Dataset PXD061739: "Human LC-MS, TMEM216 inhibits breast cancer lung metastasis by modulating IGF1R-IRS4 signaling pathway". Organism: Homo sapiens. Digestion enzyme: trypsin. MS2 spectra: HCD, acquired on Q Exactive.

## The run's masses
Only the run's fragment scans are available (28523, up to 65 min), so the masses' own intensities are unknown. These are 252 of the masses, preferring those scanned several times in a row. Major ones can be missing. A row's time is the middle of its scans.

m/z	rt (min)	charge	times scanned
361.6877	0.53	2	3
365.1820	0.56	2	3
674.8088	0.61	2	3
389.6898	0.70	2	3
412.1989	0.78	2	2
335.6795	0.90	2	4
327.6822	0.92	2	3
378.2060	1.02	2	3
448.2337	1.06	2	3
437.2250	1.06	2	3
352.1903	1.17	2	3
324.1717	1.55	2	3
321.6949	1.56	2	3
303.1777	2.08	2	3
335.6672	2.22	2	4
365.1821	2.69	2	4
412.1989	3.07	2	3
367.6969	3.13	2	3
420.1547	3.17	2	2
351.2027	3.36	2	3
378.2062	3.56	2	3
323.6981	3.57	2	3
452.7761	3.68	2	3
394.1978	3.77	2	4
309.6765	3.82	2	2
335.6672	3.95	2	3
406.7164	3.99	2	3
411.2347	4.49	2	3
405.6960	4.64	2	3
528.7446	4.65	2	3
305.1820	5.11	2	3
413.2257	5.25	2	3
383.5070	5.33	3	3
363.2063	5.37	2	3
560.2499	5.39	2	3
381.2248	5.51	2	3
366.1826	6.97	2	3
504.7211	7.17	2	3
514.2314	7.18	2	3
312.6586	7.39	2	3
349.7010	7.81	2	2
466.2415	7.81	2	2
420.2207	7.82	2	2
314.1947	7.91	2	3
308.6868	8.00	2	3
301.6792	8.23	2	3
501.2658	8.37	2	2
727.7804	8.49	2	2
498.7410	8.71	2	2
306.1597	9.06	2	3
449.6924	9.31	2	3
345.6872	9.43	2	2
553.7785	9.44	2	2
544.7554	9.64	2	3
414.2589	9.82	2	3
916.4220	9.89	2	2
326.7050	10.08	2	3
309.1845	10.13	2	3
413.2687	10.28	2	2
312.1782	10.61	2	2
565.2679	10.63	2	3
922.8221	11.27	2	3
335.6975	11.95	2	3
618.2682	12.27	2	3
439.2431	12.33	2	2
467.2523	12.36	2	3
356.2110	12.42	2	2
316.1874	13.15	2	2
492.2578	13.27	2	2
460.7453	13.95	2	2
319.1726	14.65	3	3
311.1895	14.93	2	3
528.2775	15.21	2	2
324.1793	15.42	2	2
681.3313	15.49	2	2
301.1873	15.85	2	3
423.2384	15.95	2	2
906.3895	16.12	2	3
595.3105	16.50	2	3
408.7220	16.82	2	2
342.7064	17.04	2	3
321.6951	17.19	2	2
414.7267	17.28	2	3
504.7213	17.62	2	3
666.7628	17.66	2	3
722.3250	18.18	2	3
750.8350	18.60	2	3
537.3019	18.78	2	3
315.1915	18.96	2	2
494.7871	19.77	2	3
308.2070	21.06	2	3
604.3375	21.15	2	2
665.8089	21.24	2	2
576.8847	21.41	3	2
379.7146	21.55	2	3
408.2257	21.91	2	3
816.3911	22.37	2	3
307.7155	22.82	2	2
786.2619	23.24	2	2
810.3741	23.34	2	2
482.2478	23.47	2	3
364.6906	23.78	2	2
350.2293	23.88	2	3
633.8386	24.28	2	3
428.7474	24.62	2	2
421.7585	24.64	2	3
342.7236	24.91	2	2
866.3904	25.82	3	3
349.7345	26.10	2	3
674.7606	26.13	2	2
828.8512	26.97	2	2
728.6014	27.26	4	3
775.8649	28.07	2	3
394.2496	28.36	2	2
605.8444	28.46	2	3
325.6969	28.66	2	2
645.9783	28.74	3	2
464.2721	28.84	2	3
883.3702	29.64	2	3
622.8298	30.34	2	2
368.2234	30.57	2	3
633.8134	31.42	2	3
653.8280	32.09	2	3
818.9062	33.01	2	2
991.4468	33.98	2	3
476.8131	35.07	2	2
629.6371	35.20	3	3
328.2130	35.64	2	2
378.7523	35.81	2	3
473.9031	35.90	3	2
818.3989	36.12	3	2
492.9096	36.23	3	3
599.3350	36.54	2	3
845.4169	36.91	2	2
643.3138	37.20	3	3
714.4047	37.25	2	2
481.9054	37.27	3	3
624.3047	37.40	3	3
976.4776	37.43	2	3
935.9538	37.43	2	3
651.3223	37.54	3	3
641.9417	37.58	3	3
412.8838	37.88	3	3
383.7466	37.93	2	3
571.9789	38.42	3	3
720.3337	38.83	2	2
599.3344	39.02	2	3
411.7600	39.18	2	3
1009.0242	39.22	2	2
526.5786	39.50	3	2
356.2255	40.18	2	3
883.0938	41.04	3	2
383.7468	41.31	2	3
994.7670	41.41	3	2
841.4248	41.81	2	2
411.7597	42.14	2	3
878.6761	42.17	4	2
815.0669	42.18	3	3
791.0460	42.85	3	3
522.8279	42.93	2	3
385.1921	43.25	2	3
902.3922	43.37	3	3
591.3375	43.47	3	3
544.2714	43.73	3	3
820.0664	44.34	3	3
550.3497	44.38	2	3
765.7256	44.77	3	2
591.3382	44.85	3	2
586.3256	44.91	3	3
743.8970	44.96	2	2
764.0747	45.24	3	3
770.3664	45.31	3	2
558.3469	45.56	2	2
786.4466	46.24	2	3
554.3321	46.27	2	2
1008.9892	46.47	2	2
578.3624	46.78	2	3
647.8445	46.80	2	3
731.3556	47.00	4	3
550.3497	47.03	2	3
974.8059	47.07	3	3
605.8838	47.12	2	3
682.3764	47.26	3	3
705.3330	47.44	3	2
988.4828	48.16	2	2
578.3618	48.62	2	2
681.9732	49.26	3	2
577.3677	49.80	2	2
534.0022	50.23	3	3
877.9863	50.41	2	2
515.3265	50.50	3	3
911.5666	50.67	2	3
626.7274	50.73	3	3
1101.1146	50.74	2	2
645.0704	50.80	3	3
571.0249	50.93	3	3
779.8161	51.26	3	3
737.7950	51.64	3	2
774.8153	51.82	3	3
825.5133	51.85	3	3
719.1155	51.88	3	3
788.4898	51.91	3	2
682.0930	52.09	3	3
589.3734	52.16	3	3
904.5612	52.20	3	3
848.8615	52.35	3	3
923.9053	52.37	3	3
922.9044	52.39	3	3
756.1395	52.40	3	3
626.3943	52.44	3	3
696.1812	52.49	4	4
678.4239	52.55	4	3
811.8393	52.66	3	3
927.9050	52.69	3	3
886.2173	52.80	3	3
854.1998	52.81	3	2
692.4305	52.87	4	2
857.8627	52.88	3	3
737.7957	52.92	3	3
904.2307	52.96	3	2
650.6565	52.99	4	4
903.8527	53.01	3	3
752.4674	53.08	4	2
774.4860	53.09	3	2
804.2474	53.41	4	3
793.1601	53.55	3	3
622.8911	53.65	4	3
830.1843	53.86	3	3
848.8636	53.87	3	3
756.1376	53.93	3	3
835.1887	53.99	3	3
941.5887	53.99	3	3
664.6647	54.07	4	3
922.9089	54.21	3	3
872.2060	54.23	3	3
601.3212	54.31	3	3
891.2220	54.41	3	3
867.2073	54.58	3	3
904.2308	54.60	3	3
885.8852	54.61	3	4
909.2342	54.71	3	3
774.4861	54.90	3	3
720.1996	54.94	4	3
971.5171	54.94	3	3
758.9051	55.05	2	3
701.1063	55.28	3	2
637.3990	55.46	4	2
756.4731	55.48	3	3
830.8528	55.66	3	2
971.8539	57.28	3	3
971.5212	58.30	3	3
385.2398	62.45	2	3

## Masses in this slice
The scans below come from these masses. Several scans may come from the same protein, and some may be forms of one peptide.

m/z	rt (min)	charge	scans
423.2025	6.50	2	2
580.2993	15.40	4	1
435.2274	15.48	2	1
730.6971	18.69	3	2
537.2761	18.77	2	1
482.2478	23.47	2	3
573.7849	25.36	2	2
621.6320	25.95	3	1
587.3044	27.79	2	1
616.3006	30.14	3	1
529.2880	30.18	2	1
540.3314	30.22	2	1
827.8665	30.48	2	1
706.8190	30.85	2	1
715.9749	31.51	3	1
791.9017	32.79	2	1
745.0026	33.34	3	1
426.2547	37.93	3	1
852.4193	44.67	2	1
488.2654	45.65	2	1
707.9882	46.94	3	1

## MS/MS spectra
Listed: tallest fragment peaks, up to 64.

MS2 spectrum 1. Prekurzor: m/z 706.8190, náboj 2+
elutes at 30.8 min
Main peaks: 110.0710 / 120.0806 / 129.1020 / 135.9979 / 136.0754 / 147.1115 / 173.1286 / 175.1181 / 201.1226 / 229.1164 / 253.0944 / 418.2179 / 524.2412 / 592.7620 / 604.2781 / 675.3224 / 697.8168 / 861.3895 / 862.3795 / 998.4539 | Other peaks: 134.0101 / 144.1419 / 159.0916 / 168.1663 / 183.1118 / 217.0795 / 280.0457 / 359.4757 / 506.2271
Interpreted peaks: 675.3224 y6; 110.0710 Imm-H; 418.2179 y3; 861.3895 y7; 201.1226 a2; 175.1181 y1; 604.2781 y5; 592.7620 y10^2; 697.8168 precursor-H2O^2; 229.1164 b2; 998.4539 y8; 862.3795 b8-H2O; 159.0916 Imm-W
Peptide candidates:
  EVADHWAADGWR, almost certain, 99%
From: Calmegin (CLGN, O14967)

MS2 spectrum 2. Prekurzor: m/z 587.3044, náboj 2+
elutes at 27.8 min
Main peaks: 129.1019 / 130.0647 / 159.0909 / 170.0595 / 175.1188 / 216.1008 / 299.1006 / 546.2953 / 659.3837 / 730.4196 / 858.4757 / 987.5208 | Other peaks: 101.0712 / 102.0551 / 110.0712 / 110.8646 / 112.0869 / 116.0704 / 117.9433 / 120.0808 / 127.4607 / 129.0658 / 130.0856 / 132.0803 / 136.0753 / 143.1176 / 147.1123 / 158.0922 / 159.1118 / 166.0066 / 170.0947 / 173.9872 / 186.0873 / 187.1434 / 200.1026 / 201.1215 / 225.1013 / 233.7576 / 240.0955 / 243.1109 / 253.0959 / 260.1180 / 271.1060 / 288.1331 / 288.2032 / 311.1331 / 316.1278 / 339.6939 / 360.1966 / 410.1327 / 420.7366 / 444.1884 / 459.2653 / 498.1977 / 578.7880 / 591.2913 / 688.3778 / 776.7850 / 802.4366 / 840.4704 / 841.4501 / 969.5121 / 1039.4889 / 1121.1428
Interpreted peaks: 159.0909 Imm-W; 858.4757 y8; 730.4196 y7; 546.2953 y5; 659.3837 y6; 987.5208 y9; 175.1188 y1; 316.1278 b2; 288.1331 a2; 360.1966 y3; 101.0712 Imm-Q; 459.2653 y4; 420.7366 y8-H2O^2; 102.0551 Imm-E; 841.4501 y8-NH3; 578.7880 precursor-NH3^2; 840.4704 y8-H2O; 444.1884 b3; 201.1215 internal LS; 498.1977 b4-NH3; 186.0873 internal GQ; 969.5121 y9-H2O; 200.1026 internal QA; 158.0922 y1-NH3; 112.0869 Imm-R-NH3
Peptide candidates:
  WEQALSVGQR, almost certain, 99%
From: Mitoguardin 2 (MIGA2, Q7L4E1)

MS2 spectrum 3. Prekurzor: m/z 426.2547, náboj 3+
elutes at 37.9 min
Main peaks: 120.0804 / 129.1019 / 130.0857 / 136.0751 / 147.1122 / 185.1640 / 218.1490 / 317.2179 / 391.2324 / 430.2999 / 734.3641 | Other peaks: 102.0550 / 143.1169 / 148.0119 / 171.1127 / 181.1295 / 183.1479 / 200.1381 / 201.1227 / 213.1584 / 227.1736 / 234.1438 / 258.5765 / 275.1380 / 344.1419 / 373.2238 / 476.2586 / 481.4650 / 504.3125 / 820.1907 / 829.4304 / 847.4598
Interpreted peaks: 218.1490 y2; 129.1019 y1-H2O; 147.1122 y1; 136.0751 Imm-Y; 317.2179 y3; 430.2999 y4; 130.0857 y1-NH3; 734.3641 b6; 391.2324 b3; 185.1640 internal VL-CO; 344.1419 internal LDD; 213.1584 internal VL; 227.1736 internal LI; 201.1227 y2-NH3; 143.1169 internal VA-CO; 504.3125 b4; 373.2238 b3-H2O; 847.4598 b7; 275.1380 b2-NH3; 200.1381 y2-H2O; 829.4304 b7-H2O; 171.1127 internal VA
Peptide candidates:
  KYVLDDLIVAK, almost certain, 99%
From: Exocyst complex component 3 (EXOC3, O60645)

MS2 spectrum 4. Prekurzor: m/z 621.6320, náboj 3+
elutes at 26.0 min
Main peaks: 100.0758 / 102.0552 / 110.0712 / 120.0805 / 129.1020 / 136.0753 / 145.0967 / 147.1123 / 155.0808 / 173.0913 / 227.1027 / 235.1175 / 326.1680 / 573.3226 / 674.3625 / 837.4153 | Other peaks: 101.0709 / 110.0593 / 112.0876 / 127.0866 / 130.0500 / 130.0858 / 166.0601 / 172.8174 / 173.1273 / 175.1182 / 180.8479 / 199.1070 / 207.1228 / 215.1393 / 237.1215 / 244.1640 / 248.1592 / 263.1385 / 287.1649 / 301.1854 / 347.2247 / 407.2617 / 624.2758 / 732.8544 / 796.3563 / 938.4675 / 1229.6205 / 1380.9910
Interpreted peaks: 136.0753 Imm-Y; 573.3226 y5; 102.0552 Imm-E; 129.1020 y1-H2O; 227.1027 internal EP; 145.0967 a2; 110.0712 Imm-H; 147.1123 y1; 155.0808 b2-H2O; 173.0913 b2; 674.3625 y6; 326.1680 internal PEV; 235.1175 internal PH; 347.2247 y3; 938.4675 y8; 248.1592 y2; 287.1649 y5^2; 130.0858 y1-NH3; 732.8544 y12^2; 199.1070 internal TP; 207.1228 internal PH-CO; 796.3563 b7; 624.2758 internal PHM(+15.99)LE
Peptide candidates:
  ATEPHM(+15.99)LETYTPEVTK, almost certain, 99%
From: Exportin-7 (XPO7, Q9UIA9)

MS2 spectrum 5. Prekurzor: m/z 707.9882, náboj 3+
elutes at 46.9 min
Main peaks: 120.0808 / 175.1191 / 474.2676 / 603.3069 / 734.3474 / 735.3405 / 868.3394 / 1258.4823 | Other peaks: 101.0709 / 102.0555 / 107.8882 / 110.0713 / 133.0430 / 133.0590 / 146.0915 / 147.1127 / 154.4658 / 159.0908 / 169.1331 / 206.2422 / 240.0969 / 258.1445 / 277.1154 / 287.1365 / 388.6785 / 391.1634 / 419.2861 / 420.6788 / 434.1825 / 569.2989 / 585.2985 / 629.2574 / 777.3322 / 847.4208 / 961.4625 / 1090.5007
Interpreted peaks: 734.3474 y6; 120.0808 Imm-F; 603.3069 y5; 175.1191 y1; 474.2676 y4; 868.3394 b7-NH3; 1258.4823 b10-NH3; 1090.5007 y9; 629.2574 b10-H2O^2; 961.4625 y8; 110.0713 Imm-H; 133.0430 Imm-C(cam); 101.0709 a1; 277.1154 internal FE; 102.0555 Imm-E; 434.1825 b7-H2O^2; 240.0969 b2-NH3; 847.4208 y7; 287.1365 y2-NH3; 585.2985 y5-H2O
Peptide candidates:
  QQAM(+15.99)HLC(+57.02)FENLMEGIER, highly likely, 90%
From: Exportin-7 (XPO7, Q9UIA9)

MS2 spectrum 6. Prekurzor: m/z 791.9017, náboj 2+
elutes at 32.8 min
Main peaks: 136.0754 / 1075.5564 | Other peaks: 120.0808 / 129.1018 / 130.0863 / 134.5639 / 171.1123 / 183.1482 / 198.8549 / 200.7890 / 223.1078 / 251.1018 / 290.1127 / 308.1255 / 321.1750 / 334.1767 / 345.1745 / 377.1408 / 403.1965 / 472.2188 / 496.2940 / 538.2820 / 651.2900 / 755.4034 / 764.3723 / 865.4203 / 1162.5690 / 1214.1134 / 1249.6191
Interpreted peaks: 136.0754 Imm-Y; 1075.5564 y10; 865.4203 y8; 651.2900 y6; 1249.6191 y12; 129.1018 y1-H2O; 538.2820 y10^2; 321.1750 y3; 251.1018 internal YS; 764.3723 y7; 171.1123 b2; 403.1965 b4-H2O; 334.1767 b3; 223.1078 internal YS-CO; 130.0863 y1-NH3
Peptide candidates:
  IGYSSPLTLSDQSSK, almost certain, 99%
From: Long-chain-fatty-acid--CoA ligase 4 (ACSL4, O60488)

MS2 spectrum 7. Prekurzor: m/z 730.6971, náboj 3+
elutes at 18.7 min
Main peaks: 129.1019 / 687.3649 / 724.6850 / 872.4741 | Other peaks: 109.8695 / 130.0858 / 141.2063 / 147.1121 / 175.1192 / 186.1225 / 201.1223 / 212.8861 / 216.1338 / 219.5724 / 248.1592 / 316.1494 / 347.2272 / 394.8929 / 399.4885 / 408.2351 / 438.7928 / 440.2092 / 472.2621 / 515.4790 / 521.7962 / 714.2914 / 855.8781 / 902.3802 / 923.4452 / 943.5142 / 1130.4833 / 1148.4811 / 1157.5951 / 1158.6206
Interpreted peaks: 129.1019 y1-H2O; 687.3649 y6; 724.6850 precursor-H2O^3; 872.4741 y8; 186.1225 internal GK; 1148.4811 b10; 248.1592 y2; 147.1121 y1; 943.5142 y9; 130.0858 y1-NH3; 521.7962 y10^2; 408.2351 y7^2; 1130.4833 b10-H2O; 902.3802 b8-H2O; 472.2621 y9^2; 923.4452 y17^2; 201.1223 internal SI; 347.2272 y3; 440.2092 internal PNEV; 714.2914 b6-H2O; 316.1494 internal SID; 216.1338 internal SK
Peptide candidates:
  ESKEEETSIDVAGKPNEVTK, almost certain, 99%
From: Monocarboxylate transporter 1 (SLC16A1, P53985)

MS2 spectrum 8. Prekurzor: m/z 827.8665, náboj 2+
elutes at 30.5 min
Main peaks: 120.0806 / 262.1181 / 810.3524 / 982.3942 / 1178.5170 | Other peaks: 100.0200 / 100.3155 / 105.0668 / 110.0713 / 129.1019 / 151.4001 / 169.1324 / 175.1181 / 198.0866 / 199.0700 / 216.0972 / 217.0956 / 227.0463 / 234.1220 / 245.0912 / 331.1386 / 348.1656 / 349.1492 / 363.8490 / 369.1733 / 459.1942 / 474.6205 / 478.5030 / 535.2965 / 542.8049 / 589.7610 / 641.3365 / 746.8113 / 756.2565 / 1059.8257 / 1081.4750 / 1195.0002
Interpreted peaks: 1178.5170 y10; 120.0806 Imm-F; 262.1181 b2; 982.3942 y8; 810.3524 y6; 175.1181 y1; 331.1386 b3-H2O; 349.1492 b3; 589.7610 y10^2; 459.1942 b4-H2O; 216.0972 internal SQ; 1081.4750 y9; 535.2965 y4; 245.0912 b2-NH3; 234.1220 a2; 369.1733 internal PVGD; 198.0866 internal SQ-H2O
Peptide candidates:
  FNSQPVGDC(+57.02)DFNVR, almost certain, 99%
From: mRNA-capping enzyme (RNGTT, O60942)

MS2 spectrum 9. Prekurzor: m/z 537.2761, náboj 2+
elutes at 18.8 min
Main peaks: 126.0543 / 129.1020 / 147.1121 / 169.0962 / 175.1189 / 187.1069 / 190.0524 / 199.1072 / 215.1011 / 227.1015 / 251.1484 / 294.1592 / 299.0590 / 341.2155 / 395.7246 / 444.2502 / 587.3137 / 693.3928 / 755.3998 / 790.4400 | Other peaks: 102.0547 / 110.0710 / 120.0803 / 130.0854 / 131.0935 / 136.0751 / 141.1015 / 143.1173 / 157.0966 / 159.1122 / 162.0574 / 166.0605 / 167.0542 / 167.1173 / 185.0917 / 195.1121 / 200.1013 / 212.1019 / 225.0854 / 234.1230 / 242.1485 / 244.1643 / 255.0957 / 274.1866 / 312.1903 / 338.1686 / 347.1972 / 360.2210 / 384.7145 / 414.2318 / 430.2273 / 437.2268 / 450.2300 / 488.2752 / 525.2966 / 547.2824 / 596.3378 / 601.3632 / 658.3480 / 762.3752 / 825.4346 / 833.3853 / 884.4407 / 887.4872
Interpreted peaks: nothing assigned
Peptide candidates: unassigned

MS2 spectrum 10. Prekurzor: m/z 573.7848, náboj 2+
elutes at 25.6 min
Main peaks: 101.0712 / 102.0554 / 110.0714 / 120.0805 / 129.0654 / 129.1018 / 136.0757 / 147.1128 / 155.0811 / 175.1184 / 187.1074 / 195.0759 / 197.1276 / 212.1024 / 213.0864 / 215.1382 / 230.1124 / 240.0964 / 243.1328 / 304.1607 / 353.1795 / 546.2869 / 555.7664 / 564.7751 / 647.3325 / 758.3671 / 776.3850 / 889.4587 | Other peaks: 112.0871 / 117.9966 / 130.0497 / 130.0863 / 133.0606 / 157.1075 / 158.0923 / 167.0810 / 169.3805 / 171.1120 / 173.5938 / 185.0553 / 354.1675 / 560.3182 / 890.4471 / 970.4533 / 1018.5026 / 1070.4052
Interpreted peaks: 175.1184 y1; 647.3325 y5; 889.4587 y7; 564.7751 precursor-H2O^2; 240.0964 b2-H2O; 102.0554 Imm-E; 230.1124 a2; 243.1328 internal EL; 215.1382 internal EL-CO; 101.0712 a1; 758.3671 y6-H2O; 304.1607 y2; 353.1795 b3-H2O; 546.2869 y4; 158.0923 y1-NH3; 1018.5026 y8; 354.1675 b3-NH3; 157.1075 y1-H2O; 112.0871 Imm-R-NH3
Peptide candidates:
  QELETELER, almost certain, 99%
From: Golgin subfamily A member 5 (GOLGA5, Q8TBA6)

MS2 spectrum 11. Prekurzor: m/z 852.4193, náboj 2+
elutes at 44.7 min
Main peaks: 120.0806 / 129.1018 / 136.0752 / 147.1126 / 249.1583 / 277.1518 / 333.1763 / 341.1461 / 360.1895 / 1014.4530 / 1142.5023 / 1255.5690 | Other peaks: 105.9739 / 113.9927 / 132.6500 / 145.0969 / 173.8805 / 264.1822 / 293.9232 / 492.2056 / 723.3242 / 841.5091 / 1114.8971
Interpreted peaks: nothing assigned
Peptide candidates: unknown

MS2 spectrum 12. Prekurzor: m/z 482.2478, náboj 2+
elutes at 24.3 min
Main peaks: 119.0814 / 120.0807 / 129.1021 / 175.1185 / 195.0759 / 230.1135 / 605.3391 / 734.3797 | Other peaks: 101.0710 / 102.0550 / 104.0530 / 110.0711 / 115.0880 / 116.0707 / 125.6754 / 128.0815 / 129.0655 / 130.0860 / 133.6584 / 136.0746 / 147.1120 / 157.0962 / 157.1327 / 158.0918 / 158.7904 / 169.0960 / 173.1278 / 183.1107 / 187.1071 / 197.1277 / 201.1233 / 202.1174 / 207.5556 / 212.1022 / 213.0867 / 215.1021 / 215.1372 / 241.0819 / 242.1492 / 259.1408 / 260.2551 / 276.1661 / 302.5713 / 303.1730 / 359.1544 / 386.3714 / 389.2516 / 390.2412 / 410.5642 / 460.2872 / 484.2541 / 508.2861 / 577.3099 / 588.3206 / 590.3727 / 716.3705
Interpreted peaks: 605.3391 y5; 230.1135 b2; 175.1185 y1; 734.3797 y6; 120.0807 Imm-F; 101.0710 Imm-Q; 187.1071 internal SV; 213.0867 b2-NH3; 303.1730 y5^2; 102.0550 Imm-E; 716.3705 y6-H2O; 169.0960 internal SV-H2O; 212.1022 b2-H2O; 508.2861 y4; 359.1544 b3; 158.0918 y1-NH3; 202.1174 a2
Peptide candidates:
  TQEPFSVR, almost certain, 98%
From: mRNA-capping enzyme (RNGTT, O60942)

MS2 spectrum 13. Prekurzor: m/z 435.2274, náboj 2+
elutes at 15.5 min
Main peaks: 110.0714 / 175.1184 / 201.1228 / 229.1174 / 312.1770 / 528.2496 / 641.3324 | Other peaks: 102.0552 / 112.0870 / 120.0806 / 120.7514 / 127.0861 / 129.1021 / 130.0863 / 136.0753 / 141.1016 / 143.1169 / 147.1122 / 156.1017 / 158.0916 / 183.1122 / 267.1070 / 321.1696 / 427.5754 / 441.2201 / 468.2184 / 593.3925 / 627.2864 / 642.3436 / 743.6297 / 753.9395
Interpreted peaks: 201.1228 a2; 528.2496 y4; 641.3324 y5; 175.1184 y1; 110.0714 Imm-H; 229.1174 b2; 312.1770 y2; 441.2201 y3; 321.1696 y5^2; 102.0552 Imm-E; 158.0916 y1-NH3; 267.1070 internal EH; 112.0870 Imm-R-NH3
Peptide candidates:
  DLISEHR, almost certain, 99%
From: Schlafen family member 11 (SLFN11, Q7Z7L1)

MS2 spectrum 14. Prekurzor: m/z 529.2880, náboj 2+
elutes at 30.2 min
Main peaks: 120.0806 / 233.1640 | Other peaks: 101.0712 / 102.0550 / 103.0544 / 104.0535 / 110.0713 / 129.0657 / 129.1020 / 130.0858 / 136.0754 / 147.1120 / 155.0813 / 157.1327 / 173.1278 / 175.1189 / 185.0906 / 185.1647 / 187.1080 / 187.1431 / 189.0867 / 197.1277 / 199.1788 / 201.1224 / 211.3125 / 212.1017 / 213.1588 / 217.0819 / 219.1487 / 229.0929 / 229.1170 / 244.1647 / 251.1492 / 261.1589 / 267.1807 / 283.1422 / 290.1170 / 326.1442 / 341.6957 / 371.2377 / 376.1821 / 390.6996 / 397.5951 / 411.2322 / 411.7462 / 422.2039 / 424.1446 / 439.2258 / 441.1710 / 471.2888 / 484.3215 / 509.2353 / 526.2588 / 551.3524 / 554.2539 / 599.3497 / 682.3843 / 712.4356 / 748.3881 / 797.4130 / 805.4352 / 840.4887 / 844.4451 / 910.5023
Interpreted peaks: 120.0806 Imm-F; 233.1640 a2; 682.3843 y6; 129.1020 y1-H2O; 244.1647 y2; 326.1442 internal PNN; 441.1710 internal DPNN; 439.2258 internal PNNI; 797.4130 y7; 147.1120 y1; 261.1589 b2; 130.0858 y1-NH3; 212.1017 internal PN; 341.6957 y6^2; 201.1224 internal LD-CO; 910.5023 y8; 229.1170 internal LD; 376.1821 b3; 471.2888 y4; 229.0929 internal NN; 390.6996 y7-NH3^2
Peptide candidates:
  FLDPNNIPK, almost certain, 99%
From: Dolichyl pyrophosphate Glc1Man9GlcNAc2 alpha-1,3-glucosyltransferase (ALG8, Q9BVK2)

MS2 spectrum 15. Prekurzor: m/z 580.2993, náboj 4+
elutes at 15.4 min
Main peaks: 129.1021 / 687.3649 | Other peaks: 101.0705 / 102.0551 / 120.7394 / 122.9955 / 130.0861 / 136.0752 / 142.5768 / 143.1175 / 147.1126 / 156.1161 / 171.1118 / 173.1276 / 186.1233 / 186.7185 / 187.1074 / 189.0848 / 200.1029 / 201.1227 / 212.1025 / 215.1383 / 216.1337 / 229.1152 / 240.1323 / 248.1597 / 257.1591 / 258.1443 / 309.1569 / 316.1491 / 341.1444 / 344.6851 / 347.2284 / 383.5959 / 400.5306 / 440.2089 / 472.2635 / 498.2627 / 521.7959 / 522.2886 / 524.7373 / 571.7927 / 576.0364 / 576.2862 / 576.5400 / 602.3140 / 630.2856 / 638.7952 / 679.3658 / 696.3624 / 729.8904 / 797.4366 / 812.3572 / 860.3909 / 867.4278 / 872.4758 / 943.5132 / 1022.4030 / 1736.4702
Against scan 7, this peptide measures about 128.10 Da heavier. The peaks in common include scan 7's y1, y2, y3, y6, y8, y9, y9^2 and y10^2.
Interpreted peaks: 129.1021 y1-H2O; 687.3649 y6; 147.1126 y1; 638.7952 b11^2; 872.4758 y8; 130.0861 y1-NH3; 943.5132 y9; 248.1597 y2; 576.5400 precursor-NH3^4 2nd isotope; 576.2862 precursor-NH3^4 isotope; 341.1444 internal PNE; 102.0551 Imm-E; 630.2856 b11-NH3^2; 521.7959 y10^2; 576.0364 precursor-NH3^4; 316.1491 internal SID; 860.3909 b7; 472.2635 y9^2; 440.2089 internal PNEV; 347.2284 y3; 240.1323 b2-H2O; 679.3658 y13^2; 258.1443 b2; 729.8904 y14^2; 524.7373 b9^2; 797.4366 y7-H2O; 602.3140 b5; 257.1591 internal AGK
Peptide candidates:
  KESKEEETSIDVAGKPNEVTK, almost certain, 99%
From: Monocarboxylate transporter 1 (SLC16A1, P53985)

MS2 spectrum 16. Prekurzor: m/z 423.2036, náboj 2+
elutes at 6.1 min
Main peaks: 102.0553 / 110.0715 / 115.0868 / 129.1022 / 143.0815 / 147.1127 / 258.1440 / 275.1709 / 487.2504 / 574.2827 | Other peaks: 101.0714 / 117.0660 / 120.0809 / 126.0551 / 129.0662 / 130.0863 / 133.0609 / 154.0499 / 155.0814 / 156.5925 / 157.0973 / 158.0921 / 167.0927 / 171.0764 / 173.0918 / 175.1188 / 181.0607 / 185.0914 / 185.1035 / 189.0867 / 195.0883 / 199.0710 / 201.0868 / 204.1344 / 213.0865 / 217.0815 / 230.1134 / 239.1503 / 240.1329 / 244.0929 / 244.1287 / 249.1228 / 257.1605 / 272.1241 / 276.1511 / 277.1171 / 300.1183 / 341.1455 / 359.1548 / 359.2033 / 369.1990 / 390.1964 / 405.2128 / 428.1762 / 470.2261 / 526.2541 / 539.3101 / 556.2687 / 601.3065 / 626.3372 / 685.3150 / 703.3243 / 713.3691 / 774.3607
Interpreted peaks: 115.0868 a2; 143.0815 b2; 147.1127 y1; 487.2504 y4; 275.1709 y2; 102.0553 Imm-E; 258.1440 y2-NH3; 129.1022 y1-H2O; 574.2827 y5; 130.0863 y1-NH3; 703.3243 y6; 244.1287 y4^2; 257.1605 y2-H2O; 199.0710 internal ES-H2O; 341.1455 b4-H2O; 213.0865 internal PD; 173.0918 internal AE-CO; 201.0868 internal AE; 685.3150 y6-H2O; 390.1964 y3; 774.3607 y7; 189.0867 internal ES-CO; 428.1762 internal SPDQ; 300.1183 internal SPD; 217.0815 internal ES; 101.0714 Imm-Q; 272.1241 b3; 185.0914 internal SP; 157.0973 internal SP-CO; 244.0929 internal DQ; 359.1548 b4; 556.2687 y5-H2O; 470.2261 y4-NH3
Peptide candidates:
  AAESPDQK, almost certain, 99%
From: Monocarboxylate transporter 1 (SLC16A1, P53985)

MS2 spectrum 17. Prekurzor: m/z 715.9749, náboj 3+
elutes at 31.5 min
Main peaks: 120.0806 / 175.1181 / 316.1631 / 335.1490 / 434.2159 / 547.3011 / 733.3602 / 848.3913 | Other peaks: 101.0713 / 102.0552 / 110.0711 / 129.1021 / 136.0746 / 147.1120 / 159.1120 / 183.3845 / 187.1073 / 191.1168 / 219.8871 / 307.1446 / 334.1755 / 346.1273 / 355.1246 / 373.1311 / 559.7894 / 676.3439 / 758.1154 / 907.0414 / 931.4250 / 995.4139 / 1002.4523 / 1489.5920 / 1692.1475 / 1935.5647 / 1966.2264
Interpreted peaks: 120.0806 Imm-F; 848.3913 y7; 547.3011 y4; 335.1490 y2; 434.2159 y3; 175.1181 y1; 733.3602 y6; 316.1631 b3-H2O; 159.1120 a2; 676.3439 y5; 931.4250 y8-CH4SO; 334.1755 b3; 101.0713 Imm-Q; 187.1073 b2; 102.0552 Imm-E
Peptide candidates:
  VSFASTDEQDAM(+15.99)DGELVC(+57.02)R, almost certain, 99%
From: Exportin-7 (XPO7, Q9UIA9)

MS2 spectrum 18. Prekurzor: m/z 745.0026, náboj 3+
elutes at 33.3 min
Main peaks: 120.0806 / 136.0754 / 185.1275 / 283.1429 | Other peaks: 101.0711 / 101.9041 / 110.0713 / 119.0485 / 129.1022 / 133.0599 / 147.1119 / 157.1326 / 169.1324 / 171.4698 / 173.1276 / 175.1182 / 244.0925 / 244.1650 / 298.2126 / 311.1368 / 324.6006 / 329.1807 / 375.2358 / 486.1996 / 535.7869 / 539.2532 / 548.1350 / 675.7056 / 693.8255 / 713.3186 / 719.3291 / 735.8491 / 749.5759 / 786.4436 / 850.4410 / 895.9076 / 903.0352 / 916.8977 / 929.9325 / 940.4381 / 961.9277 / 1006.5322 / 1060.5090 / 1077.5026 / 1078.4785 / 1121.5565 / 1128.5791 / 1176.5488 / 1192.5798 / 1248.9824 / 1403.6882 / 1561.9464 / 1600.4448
Interpreted peaks: 136.0754 Imm-Y; 283.1429 a2; 120.0806 Imm-F; 1077.5026 y9; 940.4381 y8; 961.9277 y16^2; 175.1182 y1; 713.3186 y6; 929.9325 y16-CH4SO^2; 1176.5488 y10; 110.0713 Imm-H; 101.0711 Imm-Q; 311.1368 b2; 244.0925 internal DQ; 539.2532 y9^2; 895.9076 y15-NH3^2; 1403.6882 y12; 693.8255 y12-NH3^2
Peptide candidates:
  YFDQEM(+15.99)LNVHNLNYSSSR, highly likely, 90%
From: Dolichyl pyrophosphate Glc1Man9GlcNAc2 alpha-1,3-glucosyltransferase (ALG8, Q9BVK2)

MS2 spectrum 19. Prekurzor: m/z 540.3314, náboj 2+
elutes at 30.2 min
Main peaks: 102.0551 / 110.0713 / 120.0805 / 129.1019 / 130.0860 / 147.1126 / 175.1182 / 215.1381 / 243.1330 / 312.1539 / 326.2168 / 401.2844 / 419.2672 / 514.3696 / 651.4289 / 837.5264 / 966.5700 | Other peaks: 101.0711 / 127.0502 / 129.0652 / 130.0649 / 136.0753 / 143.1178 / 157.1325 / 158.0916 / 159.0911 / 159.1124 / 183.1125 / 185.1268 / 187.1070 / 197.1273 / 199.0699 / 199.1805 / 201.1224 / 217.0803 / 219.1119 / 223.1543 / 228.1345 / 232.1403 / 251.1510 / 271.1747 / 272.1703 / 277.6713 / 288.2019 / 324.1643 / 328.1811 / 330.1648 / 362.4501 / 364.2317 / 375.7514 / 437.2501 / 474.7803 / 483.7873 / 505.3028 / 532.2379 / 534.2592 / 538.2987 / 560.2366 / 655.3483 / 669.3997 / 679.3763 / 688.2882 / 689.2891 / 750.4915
Interpreted peaks: 326.2168 y5^2; 837.5264 y7; 651.4289 y5; 110.0713 Imm-H; 215.1381 a2; 514.3696 y4; 175.1182 y1; 243.1330 b2; 419.2672 y7^2; 401.2844 y3; 102.0551 Imm-E; 966.5700 y8; 312.1539 b3-H2O; 483.7873 y8^2; 330.1648 b3; 159.1124 internal SV-CO; 750.4915 y6; 251.1510 internal HI; 474.7803 y8-H2O^2; 288.2019 y2; 375.7514 y6^2; 223.1543 internal HI-CO; 158.0916 y1-NH3; 199.0699 internal ES-H2O; 324.1643 internal SVH; 271.1747 y2-NH3; 679.3763 b6; 217.0803 internal ES; 437.2501 internal SVHI; 187.1070 internal SV; 364.2317 internal HII
Peptide candidates:
  LESVHIILR, almost certain, 99%
From: Exportin-7 (XPO7, Q9UIA9)

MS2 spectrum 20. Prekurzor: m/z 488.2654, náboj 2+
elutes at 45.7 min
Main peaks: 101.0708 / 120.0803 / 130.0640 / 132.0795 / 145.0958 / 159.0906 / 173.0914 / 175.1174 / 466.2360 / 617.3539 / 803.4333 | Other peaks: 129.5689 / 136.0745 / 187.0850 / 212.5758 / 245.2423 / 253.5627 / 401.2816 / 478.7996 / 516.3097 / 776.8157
Interpreted peaks: 159.0906 Imm-W; 145.0958 a2; 617.3539 y5; 803.4333 y6; 175.1174 y1; 173.0914 b2; 401.2816 y3; 516.3097 y4
Peptide candidates:
  TAWTDLLR, almost certain, 99%
From: HEAT repeat-containing protein 5A (HEATR5A, Q86XA9)

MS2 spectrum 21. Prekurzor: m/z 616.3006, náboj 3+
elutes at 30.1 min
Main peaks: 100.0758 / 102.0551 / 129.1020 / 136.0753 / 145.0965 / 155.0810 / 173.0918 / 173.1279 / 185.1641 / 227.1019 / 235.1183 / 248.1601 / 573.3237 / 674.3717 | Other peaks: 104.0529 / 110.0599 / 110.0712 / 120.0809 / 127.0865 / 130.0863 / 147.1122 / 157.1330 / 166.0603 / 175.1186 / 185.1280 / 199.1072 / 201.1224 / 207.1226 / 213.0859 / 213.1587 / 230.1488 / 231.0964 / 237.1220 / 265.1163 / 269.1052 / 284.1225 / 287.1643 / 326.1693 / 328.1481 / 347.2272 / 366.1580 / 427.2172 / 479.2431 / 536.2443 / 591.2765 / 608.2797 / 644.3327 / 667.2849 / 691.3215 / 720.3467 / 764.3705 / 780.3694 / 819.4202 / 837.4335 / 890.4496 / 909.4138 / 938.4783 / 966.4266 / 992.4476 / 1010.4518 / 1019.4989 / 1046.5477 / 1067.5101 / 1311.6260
Relative to scan 4, the neutral mass is about 15.99 Da lighter. Recurring here: scan 4's b2, y1, y2, y3, y5, y5^2, y6 and y8. Moved by the same mass: scan 4's b7 to 780.3694.
Interpreted peaks: 136.0753 Imm-Y; 573.3237 y5; 173.1279 internal VT-CO; 227.1019 internal EP; 235.1183 internal PH; 145.0965 a2; 102.0551 Imm-E; 155.0810 b2-H2O; 674.3717 y6; 248.1601 y2; 173.0918 b2; 129.1020 y1-H2O; 147.1122 y1; 237.1220 internal TY-CO; 110.0712 Imm-H; 347.2272 y3; 201.1224 internal VT; 287.1643 y5^2; 326.1693 internal PEV; 837.4335 y7; 909.4138 b8; 938.4783 y8; 366.1580 internal PHM; 819.4202 y7-H2O; 130.0863 y1-NH3; 992.4476 b9-H2O; 199.1072 internal TP; 427.2172 internal TPEV; 608.2797 internal PHMLE; 207.1226 internal PH-CO; 284.1225 b3-H2O; 230.1488 y2-H2O; 269.1052 internal HM; 265.1163 internal TY; 1010.4518 b9; 667.2849 b6; 104.0529 Imm-M; 1067.5101 y9; 231.0964 internal TE; 328.1481 internal TEP; 213.0859 internal TE-H2O; 780.3694 b7; 536.2443 b5; 479.2431 internal PHML; 764.3705 y13-H2O^2
Peptide candidates:
  ATEPHMLETYTPEVTK, almost certain, 99%
From: Exportin-7 (XPO7, Q9UIA9)

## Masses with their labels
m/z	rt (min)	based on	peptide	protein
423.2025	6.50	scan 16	AAESPDQK	SLC16A1
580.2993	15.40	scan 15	KESKEEETSIDVAGKPNEVTK	SLC16A1
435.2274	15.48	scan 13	DLISEHR	SLFN11
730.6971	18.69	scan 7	ESKEEETSIDVAGKPNEVTK	SLC16A1
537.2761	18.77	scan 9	no label	-
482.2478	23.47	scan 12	TQEPFSVR	RNGTT
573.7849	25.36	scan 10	QELETELER	GOLGA5
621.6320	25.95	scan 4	ATEPHM(+15.99)LETYTPEVTK	XPO7
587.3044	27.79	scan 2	WEQALSVGQR	MIGA2
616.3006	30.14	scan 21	ATEPHMLETYTPEVTK	XPO7
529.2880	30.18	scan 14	FLDPNNIPK	ALG8
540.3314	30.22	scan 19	LESVHIILR	XPO7
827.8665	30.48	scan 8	FNSQPVGDC(+57.02)DFNVR	RNGTT
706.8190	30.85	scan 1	EVADHWAADGWR	CLGN
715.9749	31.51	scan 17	VSFASTDEQDAM(+15.99)DGELVC(+57.02)R	XPO7
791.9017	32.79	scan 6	IGYSSPLTLSDQSSK	ACSL4
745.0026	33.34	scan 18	YFDQEM(+15.99)LNVHNLNYSSSR	ALG8
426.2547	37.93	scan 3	KYVLDDLIVAK	EXOC3
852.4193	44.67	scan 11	no label	-
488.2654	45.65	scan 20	TAWTDLLR	HEATR5A
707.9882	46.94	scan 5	QQAM(+15.99)HLC(+57.02)FENLMEGIER	XPO7

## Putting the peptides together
- Scans 4, 5, 17, 19 and 21: 4 peptides of Exportin-7 (XPO7, Q9UIA9). These scans cover residues 396-411, 418-426, 508-526 and 1032-1048 of its 1087 residues.
- Scans 7, 15 and 16: 3 peptides of Monocarboxylate transporter 1 (SLC16A1, P53985). These scans cover residues 459-487 of its 500 residues.
- Scans 8 and 12: 2 peptides of mRNA-capping enzyme (RNGTT, O60942). These scans cover residues 367-380 and 404-411 of its 597 residues.
- Scans 14 and 18: 2 peptides of Dolichyl pyrophosphate Glc1Man9GlcNAc2 alpha-1,3-glucosyltransferase (ALG8, Q9BVK2). These scans cover residues 84-101 and 305-313 of its 526 residues.